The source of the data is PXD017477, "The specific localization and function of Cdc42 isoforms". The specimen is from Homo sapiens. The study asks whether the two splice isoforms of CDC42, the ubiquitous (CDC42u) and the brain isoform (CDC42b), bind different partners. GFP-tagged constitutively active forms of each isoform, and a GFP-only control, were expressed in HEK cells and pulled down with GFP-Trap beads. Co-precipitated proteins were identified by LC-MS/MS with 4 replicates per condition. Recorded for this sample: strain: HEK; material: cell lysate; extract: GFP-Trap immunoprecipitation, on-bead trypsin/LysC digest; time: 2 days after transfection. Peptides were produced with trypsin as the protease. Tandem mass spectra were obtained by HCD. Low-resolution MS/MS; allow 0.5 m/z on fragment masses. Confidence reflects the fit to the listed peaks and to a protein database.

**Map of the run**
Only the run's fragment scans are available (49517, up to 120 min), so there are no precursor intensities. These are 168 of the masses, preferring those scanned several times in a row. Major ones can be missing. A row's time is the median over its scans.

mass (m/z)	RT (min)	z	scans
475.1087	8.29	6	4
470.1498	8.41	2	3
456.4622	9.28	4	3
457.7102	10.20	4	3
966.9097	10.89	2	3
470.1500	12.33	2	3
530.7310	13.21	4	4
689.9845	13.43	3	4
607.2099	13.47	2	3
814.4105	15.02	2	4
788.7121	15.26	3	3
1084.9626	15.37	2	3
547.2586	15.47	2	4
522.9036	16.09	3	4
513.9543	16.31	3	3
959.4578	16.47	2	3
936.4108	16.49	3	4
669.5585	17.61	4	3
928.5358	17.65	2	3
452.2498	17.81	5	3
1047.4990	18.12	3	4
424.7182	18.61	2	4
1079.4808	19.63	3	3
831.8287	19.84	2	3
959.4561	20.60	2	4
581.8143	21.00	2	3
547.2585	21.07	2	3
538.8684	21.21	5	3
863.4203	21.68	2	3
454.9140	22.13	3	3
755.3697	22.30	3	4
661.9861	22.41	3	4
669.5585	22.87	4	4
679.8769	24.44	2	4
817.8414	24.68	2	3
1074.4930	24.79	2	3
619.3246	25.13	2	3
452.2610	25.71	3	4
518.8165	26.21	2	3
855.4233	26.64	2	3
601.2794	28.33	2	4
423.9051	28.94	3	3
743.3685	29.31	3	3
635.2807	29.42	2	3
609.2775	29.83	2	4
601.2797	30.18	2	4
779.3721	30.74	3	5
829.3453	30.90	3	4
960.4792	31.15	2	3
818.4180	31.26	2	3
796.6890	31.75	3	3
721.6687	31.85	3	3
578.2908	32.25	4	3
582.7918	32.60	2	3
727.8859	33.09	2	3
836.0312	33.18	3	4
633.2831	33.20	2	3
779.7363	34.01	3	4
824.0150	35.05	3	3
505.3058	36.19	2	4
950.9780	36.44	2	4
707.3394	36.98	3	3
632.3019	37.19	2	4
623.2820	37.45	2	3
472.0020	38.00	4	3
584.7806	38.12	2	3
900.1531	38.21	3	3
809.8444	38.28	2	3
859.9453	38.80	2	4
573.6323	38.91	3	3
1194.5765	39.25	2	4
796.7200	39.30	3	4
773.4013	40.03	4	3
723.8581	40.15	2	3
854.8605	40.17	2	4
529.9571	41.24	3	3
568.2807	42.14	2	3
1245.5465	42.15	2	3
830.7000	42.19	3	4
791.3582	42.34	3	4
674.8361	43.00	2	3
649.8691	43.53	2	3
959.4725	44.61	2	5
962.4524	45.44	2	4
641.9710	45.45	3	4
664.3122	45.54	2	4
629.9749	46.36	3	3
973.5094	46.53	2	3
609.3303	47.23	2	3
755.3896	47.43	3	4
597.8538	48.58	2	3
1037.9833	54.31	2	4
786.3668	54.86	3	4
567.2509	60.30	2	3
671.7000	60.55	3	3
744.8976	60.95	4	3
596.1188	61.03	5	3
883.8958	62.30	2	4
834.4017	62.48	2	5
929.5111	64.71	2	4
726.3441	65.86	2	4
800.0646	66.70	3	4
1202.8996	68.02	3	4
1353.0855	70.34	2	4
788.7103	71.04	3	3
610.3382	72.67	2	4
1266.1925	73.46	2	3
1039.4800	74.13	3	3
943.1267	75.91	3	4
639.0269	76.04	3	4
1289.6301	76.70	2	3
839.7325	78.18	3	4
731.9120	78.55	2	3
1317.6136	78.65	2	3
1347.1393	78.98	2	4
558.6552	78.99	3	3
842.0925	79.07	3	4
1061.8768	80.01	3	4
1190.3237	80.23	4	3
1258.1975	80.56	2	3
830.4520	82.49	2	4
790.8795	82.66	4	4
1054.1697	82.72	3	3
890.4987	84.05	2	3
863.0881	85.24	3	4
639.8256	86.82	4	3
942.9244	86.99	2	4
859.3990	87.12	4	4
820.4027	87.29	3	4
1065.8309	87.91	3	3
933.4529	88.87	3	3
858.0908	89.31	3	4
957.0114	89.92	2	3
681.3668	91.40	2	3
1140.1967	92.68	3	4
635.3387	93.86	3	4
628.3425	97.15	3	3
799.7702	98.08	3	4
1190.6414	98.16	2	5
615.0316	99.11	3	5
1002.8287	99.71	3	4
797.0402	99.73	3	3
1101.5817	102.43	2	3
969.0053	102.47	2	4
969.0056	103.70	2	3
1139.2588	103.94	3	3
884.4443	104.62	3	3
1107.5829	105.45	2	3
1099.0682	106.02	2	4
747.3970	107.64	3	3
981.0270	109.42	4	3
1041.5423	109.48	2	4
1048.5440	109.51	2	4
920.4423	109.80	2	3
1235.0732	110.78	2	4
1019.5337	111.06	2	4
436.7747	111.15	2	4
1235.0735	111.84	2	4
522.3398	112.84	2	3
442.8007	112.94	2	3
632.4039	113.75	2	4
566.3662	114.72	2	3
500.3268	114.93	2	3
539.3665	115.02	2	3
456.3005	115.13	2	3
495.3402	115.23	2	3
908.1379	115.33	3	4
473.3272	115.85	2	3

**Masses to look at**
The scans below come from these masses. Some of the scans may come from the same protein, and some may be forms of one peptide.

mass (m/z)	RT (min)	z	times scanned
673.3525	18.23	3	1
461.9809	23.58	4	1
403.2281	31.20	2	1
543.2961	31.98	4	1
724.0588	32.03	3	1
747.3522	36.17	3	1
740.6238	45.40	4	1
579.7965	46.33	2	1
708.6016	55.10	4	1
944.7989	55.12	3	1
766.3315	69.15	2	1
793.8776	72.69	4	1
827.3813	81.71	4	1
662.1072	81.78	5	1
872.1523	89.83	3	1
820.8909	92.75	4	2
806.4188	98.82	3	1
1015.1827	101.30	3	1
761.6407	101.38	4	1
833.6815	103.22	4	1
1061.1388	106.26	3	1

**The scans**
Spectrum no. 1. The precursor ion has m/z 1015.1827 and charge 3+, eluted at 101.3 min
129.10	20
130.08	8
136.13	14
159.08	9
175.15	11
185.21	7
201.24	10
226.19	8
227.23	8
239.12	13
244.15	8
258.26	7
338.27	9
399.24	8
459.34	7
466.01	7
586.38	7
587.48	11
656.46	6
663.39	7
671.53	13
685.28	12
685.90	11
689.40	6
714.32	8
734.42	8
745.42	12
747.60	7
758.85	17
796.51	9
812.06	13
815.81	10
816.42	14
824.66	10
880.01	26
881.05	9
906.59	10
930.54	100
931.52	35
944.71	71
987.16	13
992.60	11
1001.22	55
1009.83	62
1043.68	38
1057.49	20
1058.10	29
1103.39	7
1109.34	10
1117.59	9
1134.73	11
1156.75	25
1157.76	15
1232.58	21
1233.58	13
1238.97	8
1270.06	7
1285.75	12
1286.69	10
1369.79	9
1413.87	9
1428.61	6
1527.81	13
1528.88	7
Top hit: DIESIRNFAADHFNQEILPVFLNANR
Match confidence: near certain, 99%
Source protein: Aspartate--tRNA ligase, mitochondrial (DARS2, Q6PI48)
What each peak is:
| m/z | ion |
|---|---|
| 175.15 | y(1) |
| 201.24 | a(2) |
| 466.01 | y(8) 2+ |
| 587.48 | y(5) |
| 685.28 | b(12) 2+ |
| 714.32 | b(6) |
| 734.42 | y(6) |
| 758.85 | b(13) 2+ |
| 815.81 | b(14) 2+ |
| 880.01 | b(15) 2+ |
| 906.59 | y(15) 2+ |
| 930.54 | y(8) |
| 931.52 | y(8) 13C |
| 944.71 | b(16) 2+ |
| 1001.22 | b(17) 2+ |
| 1043.68 | y(9) |
| 1057.49 | b(18) 2+ |
| 1117.59 | b(10) |
| 1156.75 | y(10) |
| 1157.76 | y(10) 13C |
| 1232.58 | b(11) |
| 1233.58 | b(11) 13C |
| 1285.75 | y(11) |
| 1286.69 | y(11) 13C |
| 1413.87 | y(12) |
| 1527.81 | y(13) |
| 1528.88 | y(13) 13C |

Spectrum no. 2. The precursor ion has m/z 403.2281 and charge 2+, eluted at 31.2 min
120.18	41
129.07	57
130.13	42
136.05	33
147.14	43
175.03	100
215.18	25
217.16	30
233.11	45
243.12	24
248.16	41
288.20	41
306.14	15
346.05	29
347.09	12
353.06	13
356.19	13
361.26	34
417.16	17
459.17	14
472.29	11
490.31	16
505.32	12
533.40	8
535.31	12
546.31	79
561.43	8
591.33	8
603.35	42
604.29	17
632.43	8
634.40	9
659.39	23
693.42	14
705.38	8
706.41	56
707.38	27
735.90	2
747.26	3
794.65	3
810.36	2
Top hit: VCLELTK
Match confidence: very likely, 90%
Source protein: Cdc42-interacting protein 4 (TRIP10, Q15642)
What each peak is:
| m/z | ion |
|---|---|
| 129.07 | y(1)-H2O |
| 147.14 | y(1) |
| 175.03 | a(2) |
| 248.16 | y(2) |
| 288.20 | a(3) |
| 361.26 | y(3) |
| 472.29 | y(4)-H2O |
| 490.31 | y(4) |
| 603.35 | y(5) |
| 604.29 | y(5) 13C |
| 659.39 | b(6) |
| 706.41 | y(6) |
| 707.38 | y(6) 13C |

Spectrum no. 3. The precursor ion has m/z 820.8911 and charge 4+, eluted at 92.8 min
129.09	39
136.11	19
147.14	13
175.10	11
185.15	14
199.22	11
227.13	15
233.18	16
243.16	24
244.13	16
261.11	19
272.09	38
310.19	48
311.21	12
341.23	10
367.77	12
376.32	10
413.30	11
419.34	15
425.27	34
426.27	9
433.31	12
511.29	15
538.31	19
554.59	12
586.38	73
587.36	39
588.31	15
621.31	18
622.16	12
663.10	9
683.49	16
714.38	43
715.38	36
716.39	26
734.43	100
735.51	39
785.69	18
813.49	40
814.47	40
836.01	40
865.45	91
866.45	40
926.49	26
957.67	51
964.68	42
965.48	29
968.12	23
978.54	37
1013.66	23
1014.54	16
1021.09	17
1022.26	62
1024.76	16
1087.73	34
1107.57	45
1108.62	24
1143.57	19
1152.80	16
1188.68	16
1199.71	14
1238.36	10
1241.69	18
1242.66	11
Top hit: KEFTDLMIEMEDQTNDVHEAGIPVLDYK
Match confidence: near certain, 99%
Source protein: Plexin-B2 (PLXNB2, O15031)
What each peak is:
| m/z | ion |
|---|---|
| 129.09 | y(1)-H2O |
| 136.11 | imm(Y) |
| 147.14 | y(1) |
| 310.19 | y(2) |
| 367.77 | b(6) 2+ or y(6) 2+ |
| 425.27 | y(3) |
| 426.27 | y(3) 13C |
| 433.31 | b(7) 2+ |
| 538.31 | y(4) |
| 554.59 | b(9) 2+ |
| 621.31 | b(5) |
| 734.43 | y(6) or b(6) |
| 785.69 | y(14) 2+ |
| 836.01 | y(15) 2+ |
| 865.45 | b(7) |
| 866.45 | b(7) 13C |
| 957.67 | y(17) 2+ |
| 978.54 | b(8) |
| 1022.26 | y(18) 2+ |
| 1087.73 | y(19) 2+ |
| 1107.57 | b(9) |
| 1108.62 | b(9) 13C |
| 1199.71 | y(21)-H2O 2+ |
| 1241.69 | y(11) |
| 1242.66 | y(11) 13C |

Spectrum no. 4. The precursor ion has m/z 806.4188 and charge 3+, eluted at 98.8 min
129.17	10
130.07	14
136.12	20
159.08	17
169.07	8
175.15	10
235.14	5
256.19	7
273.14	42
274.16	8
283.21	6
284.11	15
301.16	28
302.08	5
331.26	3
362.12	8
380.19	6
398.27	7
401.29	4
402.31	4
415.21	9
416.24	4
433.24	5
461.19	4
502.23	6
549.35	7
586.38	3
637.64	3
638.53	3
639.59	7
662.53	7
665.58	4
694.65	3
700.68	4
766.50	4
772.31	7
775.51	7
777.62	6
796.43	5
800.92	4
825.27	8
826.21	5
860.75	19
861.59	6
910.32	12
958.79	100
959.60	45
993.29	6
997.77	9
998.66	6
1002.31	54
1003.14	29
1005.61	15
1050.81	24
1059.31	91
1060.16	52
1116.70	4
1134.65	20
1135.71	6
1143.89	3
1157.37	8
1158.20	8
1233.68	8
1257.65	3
Top hit: NWNSPVANFIMESQRLELIR
Match confidence: near certain, 99%
Source protein: Aspartate--tRNA ligase, mitochondrial (DARS2, Q6PI48)
What each peak is:
| m/z | ion |
|---|---|
| 159.08 | imm(W) |
| 175.15 | y(1) |
| 273.14 | a(2) |
| 283.21 | b(2)-H2O |
| 284.11 | b(2)-NH3 |
| 301.16 | b(2) |
| 401.29 | y(3) |
| 415.21 | b(3) |
| 502.23 | b(4) |
| 694.65 | y(11) 2+ |
| 825.27 | y(13) 2+ |
| 860.75 | y(14) 2+ |
| 910.32 | y(15) 2+ |
| 958.79 | y(16) 2+ |
| 1002.31 | y(17) 2+ |
| 1059.31 | y(18) 2+ |

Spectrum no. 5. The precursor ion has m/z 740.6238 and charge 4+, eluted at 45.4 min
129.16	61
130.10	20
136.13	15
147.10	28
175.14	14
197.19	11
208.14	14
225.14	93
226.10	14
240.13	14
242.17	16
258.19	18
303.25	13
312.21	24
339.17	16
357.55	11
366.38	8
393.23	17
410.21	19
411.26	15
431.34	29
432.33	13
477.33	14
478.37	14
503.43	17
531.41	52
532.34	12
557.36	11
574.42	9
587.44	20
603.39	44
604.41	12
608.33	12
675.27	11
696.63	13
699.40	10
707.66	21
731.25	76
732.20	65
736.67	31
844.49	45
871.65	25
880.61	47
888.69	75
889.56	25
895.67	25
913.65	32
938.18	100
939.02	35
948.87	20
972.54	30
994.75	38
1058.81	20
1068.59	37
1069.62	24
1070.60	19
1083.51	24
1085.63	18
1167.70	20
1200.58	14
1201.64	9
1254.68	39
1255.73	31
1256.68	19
Top hit: KFACNGTVIEHPEYGEVIQLQGDQRK
Match confidence: very likely, 90%
Source protein: Eukaryotic translation initiation factor 1 (EIF1, P41567) (or a close relative)
What each peak is:
| m/z | ion |
|---|---|
| 129.16 | y(1)-H2O |
| 136.13 | imm(Y) |
| 147.10 | y(1) |
| 258.19 | b(2)-H2O |
| 303.25 | y(2) |
| 366.38 | y(6) 2+ |
| 431.34 | y(3) |
| 603.39 | y(5) |
| 604.41 | y(5) 13C |
| 731.25 | y(6) |
| 844.49 | y(7) |
| 880.61 | y(15) 2+ |
| 888.69 | b(16) 2+ |
| 895.67 | y(24) 3+ |
| 938.18 | b(17) 2+ |
| 948.87 | y(16) 2+ |
| 972.54 | y(8) |
| 994.75 | b(18) 2+ |
| 1058.81 | b(19) 2+ |
| 1068.59 | y(9)-NH3 |
| 1069.62 | y(9)-NH3 13C |
| 1085.63 | y(9) |
| 1167.70 | y(10)-NH3 |
| 1200.58 | b(11) |
| 1201.64 | b(11) 13C |

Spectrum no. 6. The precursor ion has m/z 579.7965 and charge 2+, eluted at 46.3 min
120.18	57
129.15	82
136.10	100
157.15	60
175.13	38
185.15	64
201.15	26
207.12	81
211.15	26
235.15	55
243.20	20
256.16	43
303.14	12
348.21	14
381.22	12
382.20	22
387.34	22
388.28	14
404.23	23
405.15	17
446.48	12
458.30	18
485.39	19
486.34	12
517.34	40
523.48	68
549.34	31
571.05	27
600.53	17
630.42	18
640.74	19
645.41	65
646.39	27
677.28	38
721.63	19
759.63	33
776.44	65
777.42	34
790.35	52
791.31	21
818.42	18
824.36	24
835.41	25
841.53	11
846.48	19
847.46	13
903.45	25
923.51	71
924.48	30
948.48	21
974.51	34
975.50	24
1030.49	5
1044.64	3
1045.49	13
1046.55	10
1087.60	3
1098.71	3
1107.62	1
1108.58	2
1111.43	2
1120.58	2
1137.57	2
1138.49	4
Top hit: QDPGDSQKKR
Match confidence: very likely, 90%
Next best: AYFMQLQTR at M+1 - long shot, 5%
Different peptides fit this precursor.
Source protein: Probable G-protein coupled receptor 179 (GPR179, Q6PRD1)
What each peak is (first sequence):
| m/z | ion |
|---|---|
| 157.15 | y(1)-H2O |
| 175.13 | y(1) |
| 303.14 | y(2) |
| 381.22 | b(4)-NH3 or y(6) 2+ |
| 458.30 | y(8) 2+ |
| 571.05 | parent-H2O 2+ |
| 818.42 | y(7) |
| 1030.49 | y(9) |

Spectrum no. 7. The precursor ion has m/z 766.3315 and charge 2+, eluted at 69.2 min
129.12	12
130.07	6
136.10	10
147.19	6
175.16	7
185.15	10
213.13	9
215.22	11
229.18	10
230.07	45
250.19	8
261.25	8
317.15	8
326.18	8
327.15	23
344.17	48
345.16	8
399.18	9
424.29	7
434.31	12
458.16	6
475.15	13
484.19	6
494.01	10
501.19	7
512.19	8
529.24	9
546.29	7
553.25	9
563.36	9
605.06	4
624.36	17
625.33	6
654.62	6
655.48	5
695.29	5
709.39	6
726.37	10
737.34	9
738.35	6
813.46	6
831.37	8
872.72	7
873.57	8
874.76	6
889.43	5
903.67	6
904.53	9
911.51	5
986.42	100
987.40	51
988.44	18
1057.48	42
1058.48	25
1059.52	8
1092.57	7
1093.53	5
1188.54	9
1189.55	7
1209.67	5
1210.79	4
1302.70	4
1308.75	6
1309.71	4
Top hit: DNNMAPYYEALCK
Match confidence: very likely, 90%
Source protein: 26S proteasome non-ATPase regulatory subunit 6 (PSMD6, Q15008)
What each peak is:
| m/z | ion |
|---|---|
| 129.12 | y(1)-H2O |
| 136.10 | imm(Y) |
| 147.19 | y(1) |
| 213.13 | b(2)-NH3 |
| 230.07 | b(2) |
| 250.19 | y(2) |
| 326.18 | b(3)-H2O |
| 327.15 | b(3)-NH3 |
| 344.17 | b(3) |
| 434.31 | y(4) |
| 458.16 | b(4)-NH3 |
| 475.15 | b(4) |
| 494.01 | y(8) 2+ |
| 529.24 | b(5)-NH3 or y(9) 2+ |
| 563.36 | y(5) |
| 726.37 | y(6) |
| 889.43 | y(7) |
| 986.42 | y(8) |
| 987.40 | y(8) 13C |
| 1057.48 | y(9) |
| 1058.48 | y(9) 13C |
| 1188.54 | y(10) |
| 1189.55 | y(10) 13C |
| 1302.70 | y(11) |

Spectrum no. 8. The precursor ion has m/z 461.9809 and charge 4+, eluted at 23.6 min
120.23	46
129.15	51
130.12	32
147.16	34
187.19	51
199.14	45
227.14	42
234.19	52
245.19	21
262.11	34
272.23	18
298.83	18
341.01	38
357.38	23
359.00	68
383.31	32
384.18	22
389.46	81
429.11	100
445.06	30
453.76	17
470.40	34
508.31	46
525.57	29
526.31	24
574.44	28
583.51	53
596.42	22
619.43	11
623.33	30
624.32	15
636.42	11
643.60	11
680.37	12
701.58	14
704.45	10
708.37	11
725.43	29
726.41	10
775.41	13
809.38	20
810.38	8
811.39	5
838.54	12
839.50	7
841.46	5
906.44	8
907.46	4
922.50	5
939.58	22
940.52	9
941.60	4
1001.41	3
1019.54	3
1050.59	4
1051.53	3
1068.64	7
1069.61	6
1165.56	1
Top hit: NFEDSSPETLEAHKIK
Match confidence: near certain, 99%
Source protein: Importin-11 (IPO11, Q9UI26)
What each peak is:
| m/z | ion |
|---|---|
| 120.23 | imm(F) |
| 129.15 | y(1)-H2O |
| 147.16 | y(1) |
| 234.19 | a(2) |
| 245.19 | b(2)-NH3 |
| 262.11 | b(2) |
| 298.83 | y(5) 2+ |
| 389.46 | y(10) 3+ or b(7) 2+ |
| 453.76 | b(8) 2+ |
| 470.40 | y(8) 2+ |
| 508.31 | y(4)-NH3 |
| 574.44 | y(10)-H2O 2+ |
| 583.51 | y(10) 2+ |
| 596.42 | y(5) |
| 680.37 | b(6) |
| 708.37 | y(6)-NH3 |
| 725.43 | y(6) |
| 726.41 | y(6) 13C |
| 838.54 | y(7) |
| 839.50 | y(7) 13C |
| 906.44 | b(8) |
| 907.46 | b(8) 13C |
| 922.50 | y(8)-NH3 |
| 939.58 | y(8) |
| 940.52 | y(8) 13C |
| 1050.59 | y(9)-H2O |
| 1051.53 | y(9)-H2O 13C |
| 1068.64 | y(9) |
| 1069.61 | y(9) 13C |
| 1165.56 | y(10) |

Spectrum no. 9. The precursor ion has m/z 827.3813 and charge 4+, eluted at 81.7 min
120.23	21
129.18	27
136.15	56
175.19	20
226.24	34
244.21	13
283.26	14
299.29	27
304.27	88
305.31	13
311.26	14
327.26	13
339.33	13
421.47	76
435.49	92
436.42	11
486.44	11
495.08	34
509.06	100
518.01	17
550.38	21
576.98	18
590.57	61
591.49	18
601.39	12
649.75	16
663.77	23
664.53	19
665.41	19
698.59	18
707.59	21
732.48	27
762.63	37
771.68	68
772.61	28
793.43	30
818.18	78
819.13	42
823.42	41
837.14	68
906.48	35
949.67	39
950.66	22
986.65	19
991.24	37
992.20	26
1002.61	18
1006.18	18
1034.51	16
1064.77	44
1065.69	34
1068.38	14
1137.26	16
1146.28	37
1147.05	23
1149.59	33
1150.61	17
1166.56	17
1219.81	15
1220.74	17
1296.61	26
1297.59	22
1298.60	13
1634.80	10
Top hit: FNRDQAHFYFSQMPQIFDKLQDMDER
Match confidence: near certain, 99%
Source protein: Cdc42-interacting protein 4 (TRIP10, Q15642)
What each peak is:
| m/z | ion |
|---|---|
| 120.23 | imm(F) |
| 136.15 | imm(Y) |
| 175.19 | y(1) |
| 244.21 | b(2)-H2O |
| 304.27 | y(2) |
| 435.49 | b(7) 2+ |
| 509.06 | b(8) 2+ |
| 518.01 | y(8) 2+ |
| 550.38 | y(4) |
| 590.57 | b(9) 2+ |
| 663.77 | b(10) 2+ |
| 707.59 | b(11) 2+ |
| 732.48 | b(6) |
| 771.68 | b(12) 2+ |
| 793.43 | y(6) |
| 818.18 | y(13) 2+ |
| 837.14 | b(13) 2+ |
| 906.48 | y(7) |
| 949.67 | b(15) 2+ |
| 991.24 | y(16) 2+ |
| 1006.18 | b(16) 2+ |
| 1034.51 | y(8) |
| 1064.77 | y(17) 2+ |
| 1137.26 | b(18) 2+ or y(18)-H2O 2+ |
| 1146.28 | y(18) 2+ |
| 1149.59 | y(9) |
| 1150.61 | y(9) 13C |
| 1219.81 | y(19) 2+ |
| 1296.61 | y(10) |
| 1297.59 | y(10) 13C |
| 1634.80 | y(13) |

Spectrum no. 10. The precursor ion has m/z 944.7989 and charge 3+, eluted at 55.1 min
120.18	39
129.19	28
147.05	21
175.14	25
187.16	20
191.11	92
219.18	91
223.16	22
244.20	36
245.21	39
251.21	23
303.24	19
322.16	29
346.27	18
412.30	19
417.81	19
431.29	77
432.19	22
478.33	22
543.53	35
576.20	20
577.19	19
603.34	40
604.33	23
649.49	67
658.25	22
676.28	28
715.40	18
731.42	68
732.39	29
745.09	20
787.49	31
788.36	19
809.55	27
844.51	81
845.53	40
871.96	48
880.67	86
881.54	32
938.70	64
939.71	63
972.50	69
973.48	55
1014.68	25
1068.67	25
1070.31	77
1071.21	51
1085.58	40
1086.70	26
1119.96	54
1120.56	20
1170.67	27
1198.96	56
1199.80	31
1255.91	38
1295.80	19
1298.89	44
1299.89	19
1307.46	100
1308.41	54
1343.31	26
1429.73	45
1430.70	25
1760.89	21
Top hit: FACNGTVIEHPEYGEVIQLQGDQRK at M+1
Match confidence: likely, 70%
Next best: FACNGTVIEHPEYGEVIQLQ[+0.9840]GDQRK - long shot, 10%; FACNGTVIEHPEYGEVIQLQGDQ[+0.9840]RK - long shot, 5%
A deamidated peptide is hard to tell from a heavier isotope of the unmodified one.
Source protein: Eukaryotic translation initiation factor 1 (EIF1, P41567) (or a close relative)
What each peak is (first sequence):
| m/z | ion |
|---|---|
| 120.18 | imm(F) |
| 129.19 | y(1)-H2O |
| 147.05 | y(1) |
| 191.11 | a(2) |
| 219.18 | b(2) |
| 303.24 | y(2) |
| 322.16 | b(3) |
| 431.29 | y(3) |
| 432.19 | y(3) 13C |
| 543.53 | y(9) 2+ |
| 576.20 | b(6)-H2O |
| 603.34 | y(5) |
| 676.28 | b(7)-NH3 or y(17) 3+ |
| 731.42 | y(6) |
| 732.39 | y(6) 13C |
| 844.51 | y(7) |
| 845.53 | y(7) 13C |
| 880.67 | y(15) 2+ |
| 938.70 | parent-H2O 3+ |
| 972.50 | y(8) |
| 973.48 | y(8) 13C |
| 1068.67 | y(9)-NH3 |
| 1070.31 | y(18) 2+ |
| 1085.58 | y(9) |
| 1086.70 | y(9) 13C |
| 1119.96 | y(19) 2+ |
| 1198.96 | y(21) 2+ |
| 1255.91 | y(22) 2+ |
| 1295.80 | y(11)-H2O |
| 1307.46 | y(23) 2+ |
| 1343.31 | b(24) 2+ |

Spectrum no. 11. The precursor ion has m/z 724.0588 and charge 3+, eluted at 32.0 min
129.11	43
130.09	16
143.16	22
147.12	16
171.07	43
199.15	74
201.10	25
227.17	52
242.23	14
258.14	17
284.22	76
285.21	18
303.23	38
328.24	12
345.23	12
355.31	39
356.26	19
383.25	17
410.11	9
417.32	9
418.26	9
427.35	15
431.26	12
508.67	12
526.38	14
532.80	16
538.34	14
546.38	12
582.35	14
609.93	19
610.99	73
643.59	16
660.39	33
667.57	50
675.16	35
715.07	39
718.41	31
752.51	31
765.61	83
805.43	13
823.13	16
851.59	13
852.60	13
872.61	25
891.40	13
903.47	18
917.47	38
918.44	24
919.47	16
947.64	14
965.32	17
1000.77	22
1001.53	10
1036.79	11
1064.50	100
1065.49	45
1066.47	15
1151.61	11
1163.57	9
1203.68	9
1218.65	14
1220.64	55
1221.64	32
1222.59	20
Top hit: VAANAVDPKNDSHVLIELHK
Match confidence: near certain, 99%
Source protein: Cdc42-interacting protein 4 (TRIP10, Q15642)
What each peak is:
| m/z | ion |
|---|---|
| 129.11 | y(1)-H2O |
| 143.16 | a(2) |
| 147.12 | y(1) |
| 171.07 | b(2) |
| 199.15 | y(3) 2+ |
| 242.23 | b(3) |
| 284.22 | y(2) |
| 328.24 | a(4) |
| 427.35 | b(5) |
| 526.38 | y(4) or b(6) |
| 538.34 | y(9) 2+ |
| 582.35 | y(15) 3+ |
| 660.39 | b(13) 2+ |
| 667.57 | y(18) 3+ |
| 718.41 | parent-H2O 3+ |
| 752.51 | y(6) |
| 765.61 | y(13) 2+ |
| 823.13 | y(14) 2+ or b(16) 2+ |
| 851.59 | y(7) |
| 872.61 | y(15) 2+ |
| 965.32 | y(17) 2+ |
| 1000.77 | y(18) 2+ |

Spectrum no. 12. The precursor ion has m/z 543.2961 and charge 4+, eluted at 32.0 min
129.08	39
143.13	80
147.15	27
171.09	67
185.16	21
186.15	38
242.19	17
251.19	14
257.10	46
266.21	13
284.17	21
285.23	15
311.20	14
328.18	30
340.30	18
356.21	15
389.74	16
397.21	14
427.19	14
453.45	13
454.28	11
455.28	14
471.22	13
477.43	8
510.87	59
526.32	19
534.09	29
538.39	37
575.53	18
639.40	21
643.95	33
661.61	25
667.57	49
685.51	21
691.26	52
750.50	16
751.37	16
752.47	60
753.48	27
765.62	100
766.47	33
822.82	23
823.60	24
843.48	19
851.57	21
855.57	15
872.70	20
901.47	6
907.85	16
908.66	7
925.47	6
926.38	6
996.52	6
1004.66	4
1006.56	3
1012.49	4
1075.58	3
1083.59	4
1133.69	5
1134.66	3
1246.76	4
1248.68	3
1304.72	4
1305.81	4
Same neutral mass as scan 11, in a different charge state and at about the same time. Recurring here: scan 11's y(1), y(2), y(6), y(7), y(9) 2+, y(13) 2+, y(15) 2+ and y(18) 3+.
Top hit: VAANAVDPKNDSHVLIELHK
Match confidence: near certain, 99%
Source protein: Cdc42-interacting protein 4 (TRIP10, Q15642)
What each peak is:
| m/z | ion |
|---|---|
| 129.08 | y(1)-H2O |
| 143.13 | a(2) |
| 147.15 | y(1) |
| 171.09 | b(2) |
| 242.19 | b(3) |
| 266.21 | y(2)-H2O |
| 284.17 | y(2) |
| 328.18 | a(4) |
| 356.21 | b(4) |
| 397.21 | y(3) |
| 427.19 | b(5) |
| 510.87 | y(13) 3+ |
| 526.32 | y(4) or b(6) |
| 538.39 | y(9) 2+ |
| 639.40 | y(5) |
| 643.95 | y(17) 3+ or y(11)-H2O 2+ |
| 667.57 | y(18) 3+ |
| 691.26 | y(19) 3+ |
| 752.47 | y(6) |
| 753.48 | y(6) 13C |
| 765.62 | y(13) 2+ |
| 822.82 | y(14) 2+ or b(16) 2+ |
| 851.57 | y(7) |
| 872.70 | y(15) 2+ |
| 907.85 | y(16) 2+ |
| 1012.49 | b(19) 2+ |
| 1075.58 | y(9) |
| 1304.72 | y(11) |
| 1305.81 | y(11) 13C |

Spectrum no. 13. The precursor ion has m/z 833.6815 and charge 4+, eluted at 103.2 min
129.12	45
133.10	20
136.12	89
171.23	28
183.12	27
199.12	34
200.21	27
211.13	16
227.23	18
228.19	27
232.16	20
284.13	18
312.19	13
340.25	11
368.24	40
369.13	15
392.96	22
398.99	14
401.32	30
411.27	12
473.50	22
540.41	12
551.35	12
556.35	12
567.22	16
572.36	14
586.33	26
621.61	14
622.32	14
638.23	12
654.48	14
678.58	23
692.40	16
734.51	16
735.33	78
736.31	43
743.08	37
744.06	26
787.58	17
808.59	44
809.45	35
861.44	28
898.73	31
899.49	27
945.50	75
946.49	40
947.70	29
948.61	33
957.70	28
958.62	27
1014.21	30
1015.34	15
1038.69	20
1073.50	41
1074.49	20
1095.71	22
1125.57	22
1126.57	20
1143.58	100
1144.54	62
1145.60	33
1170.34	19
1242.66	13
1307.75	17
Top hit: KFMFHGLPGLNIEMPTVLYPTPLPQYDGR
Match confidence: very likely, 90%
Source protein: HEAT repeat-containing protein 6 (HEATR6, Q6AI08)
What each peak is:
| m/z | ion |
|---|---|
| 136.12 | imm(Y) |
| 232.16 | y(2) |
| 368.24 | y(6) 2+ |
| 473.50 | y(8) 2+ |
| 572.36 | y(10) 2+ |
| 638.23 | y(5) |
| 678.58 | b(12) 2+ |
| 735.33 | y(6) |
| 736.31 | y(6) 13C |
| 743.08 | b(13) 2+ |
| 808.59 | b(14) 2+ |
| 861.44 | b(7) |
| 898.73 | b(16)-H2O 2+ or b(24) 3+ |
| 945.50 | y(8) |
| 946.49 | y(8) 13C |
| 1125.57 | y(10)-H2O |
| 1143.58 | y(10) |
| 1144.54 | y(10) 13C |
| 1242.66 | b(11) or b(22) 2+ |

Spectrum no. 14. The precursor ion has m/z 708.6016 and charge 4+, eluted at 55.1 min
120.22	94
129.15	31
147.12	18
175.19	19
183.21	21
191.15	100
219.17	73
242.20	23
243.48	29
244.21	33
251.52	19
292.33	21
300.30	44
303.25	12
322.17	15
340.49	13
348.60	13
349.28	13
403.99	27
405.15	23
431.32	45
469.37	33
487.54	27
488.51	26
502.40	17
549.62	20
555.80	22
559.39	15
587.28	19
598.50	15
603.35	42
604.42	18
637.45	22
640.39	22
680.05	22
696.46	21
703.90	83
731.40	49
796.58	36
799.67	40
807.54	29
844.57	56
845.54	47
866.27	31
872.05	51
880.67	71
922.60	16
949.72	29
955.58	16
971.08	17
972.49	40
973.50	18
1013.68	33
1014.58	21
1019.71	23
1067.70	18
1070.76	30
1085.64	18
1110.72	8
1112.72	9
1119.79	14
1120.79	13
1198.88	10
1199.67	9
Compared with scan 5, this peptide measures about 128.09 Da lighter. Recurring here: scan 5's y(2), y(3), y(5), y(6), y(7), y(8), y(9) and y(15) 2+.
Top hit: FACNGTVIEHPEYGEVIQLQGDQRK
Match confidence: very likely, 90%
Source protein: Eukaryotic translation initiation factor 1 (EIF1, P41567) (or a close relative)
What each peak is:
| m/z | ion |
|---|---|
| 120.22 | imm(F) |
| 129.15 | y(1)-H2O |
| 147.12 | y(1) |
| 191.15 | a(2) |
| 219.17 | b(2) |
| 303.25 | y(2) |
| 322.17 | b(3) |
| 431.32 | y(3) |
| 603.35 | y(5) |
| 604.42 | y(5) 13C |
| 731.40 | y(6) |
| 799.67 | y(21) 3+ |
| 844.57 | y(7) |
| 880.67 | y(15) 2+ |
| 972.49 | y(8) |
| 973.50 | y(8) 13C |
| 1013.68 | y(17) 2+ |
| 1067.70 | y(9)-H2O |
| 1085.64 | y(9) |
| 1110.72 | y(19)-H2O 2+ |
| 1119.79 | y(19) 2+ |
| 1198.88 | y(21) 2+ |

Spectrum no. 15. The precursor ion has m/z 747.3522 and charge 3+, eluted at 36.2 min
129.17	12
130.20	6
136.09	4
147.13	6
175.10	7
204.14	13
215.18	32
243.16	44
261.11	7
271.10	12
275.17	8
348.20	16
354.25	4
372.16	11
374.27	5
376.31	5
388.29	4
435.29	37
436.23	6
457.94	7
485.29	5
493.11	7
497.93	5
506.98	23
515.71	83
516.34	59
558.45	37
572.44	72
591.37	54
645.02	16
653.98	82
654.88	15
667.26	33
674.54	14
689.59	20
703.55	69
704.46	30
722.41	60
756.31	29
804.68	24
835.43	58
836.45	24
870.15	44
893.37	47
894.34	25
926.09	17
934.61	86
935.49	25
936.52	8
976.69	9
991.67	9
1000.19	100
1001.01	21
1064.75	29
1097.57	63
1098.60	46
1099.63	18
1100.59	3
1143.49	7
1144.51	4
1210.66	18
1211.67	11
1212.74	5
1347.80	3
Top hit: EELELEEVDLYRMNSQDK
Match confidence: very likely, 90%
Source protein: E3 ubiquitin-protein ligase PDZRN3 (PDZRN3, Q9UPQ7)
What each peak is:
| m/z | ion |
|---|---|
| 129.17 | y(1)-H2O |
| 136.09 | imm(Y) |
| 147.13 | y(1) |
| 354.25 | b(3)-H2O |
| 372.16 | b(3) or y(3)-H2O |
| 591.37 | y(5) |
| 722.41 | y(6) |
| 870.15 | y(14) 2+ |
| 926.09 | b(15) 2+ or y(15)-H2O 2+ |
| 991.67 | y(16) 2+ |

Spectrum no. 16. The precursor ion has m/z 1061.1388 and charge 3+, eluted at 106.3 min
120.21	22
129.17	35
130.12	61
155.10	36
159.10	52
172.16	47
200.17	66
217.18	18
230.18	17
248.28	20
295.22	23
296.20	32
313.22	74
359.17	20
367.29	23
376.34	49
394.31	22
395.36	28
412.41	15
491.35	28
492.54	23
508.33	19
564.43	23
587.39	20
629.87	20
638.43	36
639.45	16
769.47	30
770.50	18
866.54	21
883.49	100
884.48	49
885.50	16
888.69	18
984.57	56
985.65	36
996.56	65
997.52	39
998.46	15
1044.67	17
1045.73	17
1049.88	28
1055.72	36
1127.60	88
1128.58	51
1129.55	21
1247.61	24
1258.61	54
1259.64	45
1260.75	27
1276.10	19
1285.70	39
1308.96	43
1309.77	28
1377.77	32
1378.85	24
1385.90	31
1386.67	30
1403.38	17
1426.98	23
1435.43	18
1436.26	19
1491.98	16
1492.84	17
Top hit: QALVNCNWS[-18.0106]SFNDETCLM[+15.9949]MINMFDKTK
Match confidence: long shot, 15%
Next best: QALVNCNWSSFND[-18.0106]ETCLM[+15.9949]MINMFDKTK - long shot, 5%; QALVNCNWSSFNDE[-18.0106]TCLM[+15.9949]MINMFDKTK - long shot, 5%
Positional isomers that this scan does not fully resolve.
Source protein: Peflin (PEF1, Q9UBV8), if the peptide is right
What each peak is (first sequence):
| m/z | ion |
|---|---|
| 120.21 | imm(F) |
| 129.17 | y(1)-H2O |
| 130.12 | y(1)-NH3 |
| 159.10 | imm(W) |
| 172.16 | a(2) |
| 200.17 | b(2) |
| 230.18 | y(2)-H2O |
| 248.28 | y(2) |
| 295.22 | b(3)-H2O |
| 296.20 | b(3)-NH3 |
| 313.22 | b(3) |
| 376.34 | y(3) |
| 394.31 | b(4)-H2O |
| 395.36 | b(4)-NH3 |
| 412.41 | b(4) |
| 491.35 | y(4) |
| 508.33 | b(5)-H2O |
| 564.43 | y(9) 2+ |
| 638.43 | y(5) |
| 639.45 | y(5) 13C |
| 769.47 | y(6) |
| 770.50 | y(6) 13C |
| 866.54 | y(7)-NH3 |
| 883.49 | y(7) |
| 884.48 | y(7) 13C |
| 996.56 | y(8) |
| 997.52 | y(8) 13C |
| 1127.60 | y(9) |
| 1128.58 | y(9) 13C |
| 1385.90 | y(23) 2+ |
| 1435.43 | y(24) 2+ |
| 1491.98 | y(25) 2+ |

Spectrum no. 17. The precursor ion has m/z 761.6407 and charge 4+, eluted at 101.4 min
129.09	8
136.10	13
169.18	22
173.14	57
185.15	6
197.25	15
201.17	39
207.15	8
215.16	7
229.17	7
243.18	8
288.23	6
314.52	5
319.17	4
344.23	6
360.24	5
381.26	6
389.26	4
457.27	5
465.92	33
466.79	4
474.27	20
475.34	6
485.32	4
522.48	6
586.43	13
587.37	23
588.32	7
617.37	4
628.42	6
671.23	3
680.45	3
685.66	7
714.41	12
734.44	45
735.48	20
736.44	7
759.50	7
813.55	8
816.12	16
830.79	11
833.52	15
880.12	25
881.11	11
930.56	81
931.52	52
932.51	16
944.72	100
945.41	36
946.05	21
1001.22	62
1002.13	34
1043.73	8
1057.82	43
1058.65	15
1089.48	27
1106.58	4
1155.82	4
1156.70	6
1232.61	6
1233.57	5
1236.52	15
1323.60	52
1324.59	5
Same neutral mass as scan 1, in a different charge state and at about the same time. Recurring here: that scan's b(17) 2+, b(18) 2+, y(5), y(6), y(8), y(8) 2+, y(9) and y(10).
Top hit: DIESIRNFAADHFNQEILPVFLNANR
Match confidence: near certain, 99%
Source protein: Aspartate--tRNA ligase, mitochondrial (DARS2, Q6PI48)
What each peak is:
| m/z | ion |
|---|---|
| 201.17 | a(2) |
| 229.17 | b(2) |
| 360.24 | y(3) |
| 457.27 | y(4)-NH3 |
| 465.92 | y(8) 2+ |
| 474.27 | y(4) |
| 475.34 | y(4) 13C |
| 522.48 | y(9) 2+ |
| 587.37 | y(5) |
| 588.32 | y(5) 13C |
| 714.41 | b(6) |
| 734.44 | y(6) |
| 735.48 | y(6) 13C |
| 816.12 | b(14) 2+ |
| 833.52 | y(7) |
| 880.12 | b(15) 2+ |
| 930.56 | y(8) |
| 931.52 | y(8) 13C |
| 944.72 | b(16) 2+ |
| 1001.22 | b(17) 2+ |
| 1043.73 | y(9) |
| 1057.82 | b(18) 2+ |
| 1155.82 | b(20) 2+ |
| 1156.70 | y(10) |
| 1232.61 | b(11) |
| 1233.57 | b(11) 13C |

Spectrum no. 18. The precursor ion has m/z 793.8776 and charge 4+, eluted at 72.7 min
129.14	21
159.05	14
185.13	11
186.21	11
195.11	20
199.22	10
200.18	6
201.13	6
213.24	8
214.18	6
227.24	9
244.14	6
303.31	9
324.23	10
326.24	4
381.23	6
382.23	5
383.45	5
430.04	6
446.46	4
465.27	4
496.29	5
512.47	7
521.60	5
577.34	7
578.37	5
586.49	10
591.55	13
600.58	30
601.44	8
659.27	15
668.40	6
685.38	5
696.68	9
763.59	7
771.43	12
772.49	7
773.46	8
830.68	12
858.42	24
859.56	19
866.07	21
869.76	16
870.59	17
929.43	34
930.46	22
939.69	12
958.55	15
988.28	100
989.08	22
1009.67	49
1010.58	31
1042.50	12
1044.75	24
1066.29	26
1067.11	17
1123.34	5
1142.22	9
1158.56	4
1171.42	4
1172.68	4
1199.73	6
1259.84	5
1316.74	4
Top hit: GHEGPVWQVAWAHPMYGNILASCSYDRK
Match confidence: very likely, 90%
Source protein: Protein SEC13 homolog (SEC13, P55735)
What each peak is:
| m/z | ion |
|---|---|
| 129.14 | y(1)-H2O |
| 159.05 | imm(W) |
| 195.11 | b(2) |
| 303.31 | y(2) |
| 324.23 | b(3) |
| 381.23 | b(4) |
| 446.46 | b(8) 2+ |
| 465.27 | y(8) 2+ |
| 577.34 | b(6) |
| 668.40 | y(5) |
| 771.43 | y(6) |
| 772.49 | y(6) 13C |
| 858.42 | y(7) |
| 866.07 | y(22) 3+ |
| 929.43 | y(8) |
| 930.46 | y(8) 13C |
| 1009.67 | b(18) 2+ |
| 1042.50 | y(9) |
| 1066.29 | b(19) 2+ |
| 1158.56 | b(21) 2+ |

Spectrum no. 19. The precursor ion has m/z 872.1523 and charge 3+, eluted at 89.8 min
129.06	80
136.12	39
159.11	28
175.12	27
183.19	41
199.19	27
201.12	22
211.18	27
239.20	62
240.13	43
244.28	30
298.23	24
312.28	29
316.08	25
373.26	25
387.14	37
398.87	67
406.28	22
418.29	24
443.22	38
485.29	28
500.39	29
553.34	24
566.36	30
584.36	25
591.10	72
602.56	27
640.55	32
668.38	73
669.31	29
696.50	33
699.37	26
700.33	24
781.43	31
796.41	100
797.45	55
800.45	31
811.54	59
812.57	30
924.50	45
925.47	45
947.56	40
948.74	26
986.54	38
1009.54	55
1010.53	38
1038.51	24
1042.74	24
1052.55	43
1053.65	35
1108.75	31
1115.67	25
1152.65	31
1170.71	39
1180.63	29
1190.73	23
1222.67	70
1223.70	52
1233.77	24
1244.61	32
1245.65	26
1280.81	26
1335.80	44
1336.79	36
Top hit: GGRVNIVDLQQVINVDLIHIENR
Match confidence: near certain, 99%
Source protein: E3 UFM1-protein ligase 1 (UFL1, O94874)
What each peak is:
| m/z | ion |
|---|---|
| 136.12 | b(3) 2+ |
| 175.12 | y(1) |
| 406.28 | b(8) 2+ |
| 418.29 | y(3) |
| 591.10 | b(11) 2+ |
| 640.55 | b(12) 2+ |
| 668.38 | y(5) |
| 669.31 | y(5) 13C |
| 696.50 | b(7) |
| 781.43 | y(6) |
| 811.54 | b(8) |
| 812.57 | b(8) 13C |
| 924.50 | b(9) |
| 1009.54 | y(8) |
| 1010.53 | y(8) 13C |
| 1042.74 | b(19) 2+ |
| 1052.55 | b(10) |
| 1053.65 | b(10) 13C |
| 1108.75 | y(9) |
| 1180.63 | b(11) |
| 1222.67 | y(10) |
| 1223.70 | y(10) 13C |
| 1335.80 | y(11) |
| 1336.79 | y(11) 13C |

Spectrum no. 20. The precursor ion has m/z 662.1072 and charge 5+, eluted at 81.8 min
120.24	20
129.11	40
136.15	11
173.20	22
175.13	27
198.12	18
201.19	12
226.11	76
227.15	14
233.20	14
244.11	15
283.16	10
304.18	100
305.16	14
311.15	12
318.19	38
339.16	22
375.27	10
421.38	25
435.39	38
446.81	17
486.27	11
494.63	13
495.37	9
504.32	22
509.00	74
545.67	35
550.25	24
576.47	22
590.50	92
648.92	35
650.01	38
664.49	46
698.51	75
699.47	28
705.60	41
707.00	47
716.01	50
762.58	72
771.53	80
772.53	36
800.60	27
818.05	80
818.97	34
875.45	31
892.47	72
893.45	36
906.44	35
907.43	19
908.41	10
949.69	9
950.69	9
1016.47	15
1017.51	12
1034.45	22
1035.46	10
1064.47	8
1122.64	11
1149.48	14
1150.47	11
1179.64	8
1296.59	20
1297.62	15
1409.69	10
The same neutral mass as scan 9, in a different charge state and at about the same time. Recurring here: that scan's y(2), y(4), y(7), y(8), y(9), y(10), y(13) 2+ and y(17) 2+.
Top hit: FNRDQAHFYFSQMPQIFDKLQDMDER
Match confidence: near certain, 99%
Source protein: Cdc42-interacting protein 4 (TRIP10, Q15642)
What each peak is:
| m/z | ion |
|---|---|
| 136.15 | imm(Y) |
| 175.13 | y(1) |
| 244.11 | b(2)-H2O |
| 304.18 | y(2) |
| 435.39 | b(7) 2+ |
| 509.00 | b(8) 2+ |
| 545.67 | y(13) 3+ |
| 550.25 | y(4) |
| 590.50 | b(9) 2+ |
| 648.92 | y(10) 2+ |
| 705.60 | y(11) 2+ |
| 771.53 | b(12) 2+ |
| 818.05 | y(13) 2+ |
| 906.44 | y(7) |
| 907.43 | y(7) 13C |
| 949.69 | b(15) 2+ |
| 1016.47 | b(8) |
| 1017.51 | b(8) 13C |
| 1034.45 | y(8) |
| 1035.46 | y(8) 13C |
| 1064.47 | y(17) 2+ |
| 1149.48 | y(9) |
| 1150.47 | y(9) 13C |
| 1179.64 | b(9) |
| 1296.59 | y(10) |
| 1297.62 | y(10) 13C |
| 1409.69 | y(11) |

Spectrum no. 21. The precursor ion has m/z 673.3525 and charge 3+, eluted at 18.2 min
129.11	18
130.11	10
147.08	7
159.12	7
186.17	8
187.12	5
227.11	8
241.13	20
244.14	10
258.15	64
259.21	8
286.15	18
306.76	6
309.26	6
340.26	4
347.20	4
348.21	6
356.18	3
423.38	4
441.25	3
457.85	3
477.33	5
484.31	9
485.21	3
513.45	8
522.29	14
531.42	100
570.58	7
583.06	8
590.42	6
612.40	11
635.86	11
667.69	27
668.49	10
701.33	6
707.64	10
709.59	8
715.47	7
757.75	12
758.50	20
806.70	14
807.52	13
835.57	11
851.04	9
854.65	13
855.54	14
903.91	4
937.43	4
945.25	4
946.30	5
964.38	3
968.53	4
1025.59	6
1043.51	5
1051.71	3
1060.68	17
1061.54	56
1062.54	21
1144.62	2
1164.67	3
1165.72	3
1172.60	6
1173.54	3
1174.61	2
Top hit: RAQQQLENGFKQLENSK
Match confidence: near certain, 99%
Source protein: Cdc42-interacting protein 4 (TRIP10, Q15642)
What each peak is:
| m/z | ion |
|---|---|
| 129.11 | a(1) or y(1)-H2O |
| 147.08 | y(1) |
| 306.76 | b(5) 2+ |
| 348.21 | y(3) |
| 356.18 | b(3) |
| 477.33 | y(4) |
| 484.31 | b(4) |
| 485.21 | b(4) 13C |
| 513.45 | b(9) 2+ |
| 583.06 | y(10) 2+ |
| 590.42 | y(5) |
| 612.40 | b(5) |
| 667.69 | parent-H2O 3+ |
| 701.33 | y(6)-NH3 |
| 854.65 | b(7) |
| 968.53 | b(8) |
| 1025.59 | b(9) |
| 1164.67 | y(10) |
| 1165.72 | y(10) 13C |
| 1172.60 | b(10) |
| 1173.54 | b(10) 13C |

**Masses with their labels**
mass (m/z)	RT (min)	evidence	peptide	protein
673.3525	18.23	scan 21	RAQQQLENGFKQLENSK	TRIP10
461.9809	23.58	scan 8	NFEDSSPETLEAHKIK	IPO11
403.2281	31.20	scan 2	VCLELTK	TRIP10
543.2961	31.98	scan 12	VAANAVDPKNDSHVLIELHK	TRIP10
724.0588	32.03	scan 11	VAANAVDPKNDSHVLIELHK	TRIP10
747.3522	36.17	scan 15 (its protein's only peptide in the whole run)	EELELEEVDLYRMNSQDK	PDZRN3 (rests on one peptide)
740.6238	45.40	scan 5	KFACNGTVIEHPEYGEVIQLQGDQRK	EIF1 (or a close relative)
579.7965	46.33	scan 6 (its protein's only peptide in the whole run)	QDPGDSQKKR	GPR179 (rests on one peptide)
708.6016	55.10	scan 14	FACNGTVIEHPEYGEVIQLQGDQRK	EIF1 (or a close relative)
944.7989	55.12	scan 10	FACNGTVIEHPEYGEVIQLQGDQRK at M+1 (uncertain)	EIF1 (or a close relative)
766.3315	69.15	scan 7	DNNMAPYYEALCK	PSMD6
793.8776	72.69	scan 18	GHEGPVWQVAWAHPMYGNILASCSYDRK	SEC13
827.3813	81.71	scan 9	FNRDQAHFYFSQMPQIFDKLQDMDER	TRIP10
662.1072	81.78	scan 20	FNRDQAHFYFSQMPQIFDKLQDMDER	TRIP10
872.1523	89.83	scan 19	GGRVNIVDLQQVINVDLIHIENR	UFL1
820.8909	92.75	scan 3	KEFTDLMIEMEDQTNDVHEAGIPVLDYK	PLXNB2
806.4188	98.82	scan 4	NWNSPVANFIMESQRLELIR	DARS2
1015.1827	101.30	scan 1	DIESIRNFAADHFNQEILPVFLNANR	DARS2
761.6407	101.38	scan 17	DIESIRNFAADHFNQEILPVFLNANR	DARS2
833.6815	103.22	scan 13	KFMFHGLPGLNIEMPTVLYPTPLPQYDGR	HEATR6
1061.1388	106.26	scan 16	QALVNCNWS[-18.0106]SFNDETCLM[+15.9949]MINMFDKTK (only a guess)	PEF1, if the peptide is right

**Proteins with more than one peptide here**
- Scans 1, 4 and 17: 2 peptides of Aspartate--tRNA ligase, mitochondrial (DARS2, Q6PI48). These scans cover residues 383-428 of its 645 residues.
- Scans 2, 9, 11, 12, 20 and 21: 4 peptides of Cdc42-interacting protein 4 (TRIP10, Q15642). These scans cover residues 98-104, 122-138, 197-222 and 254-273 of its 601 residues.
- Scans 5, 10 and 14: 2 peptides of Eukaryotic translation initiation factor 1 (EIF1, P41567). These scans cover residues 66-91 of its 113 residues. Each could also come from a close relative.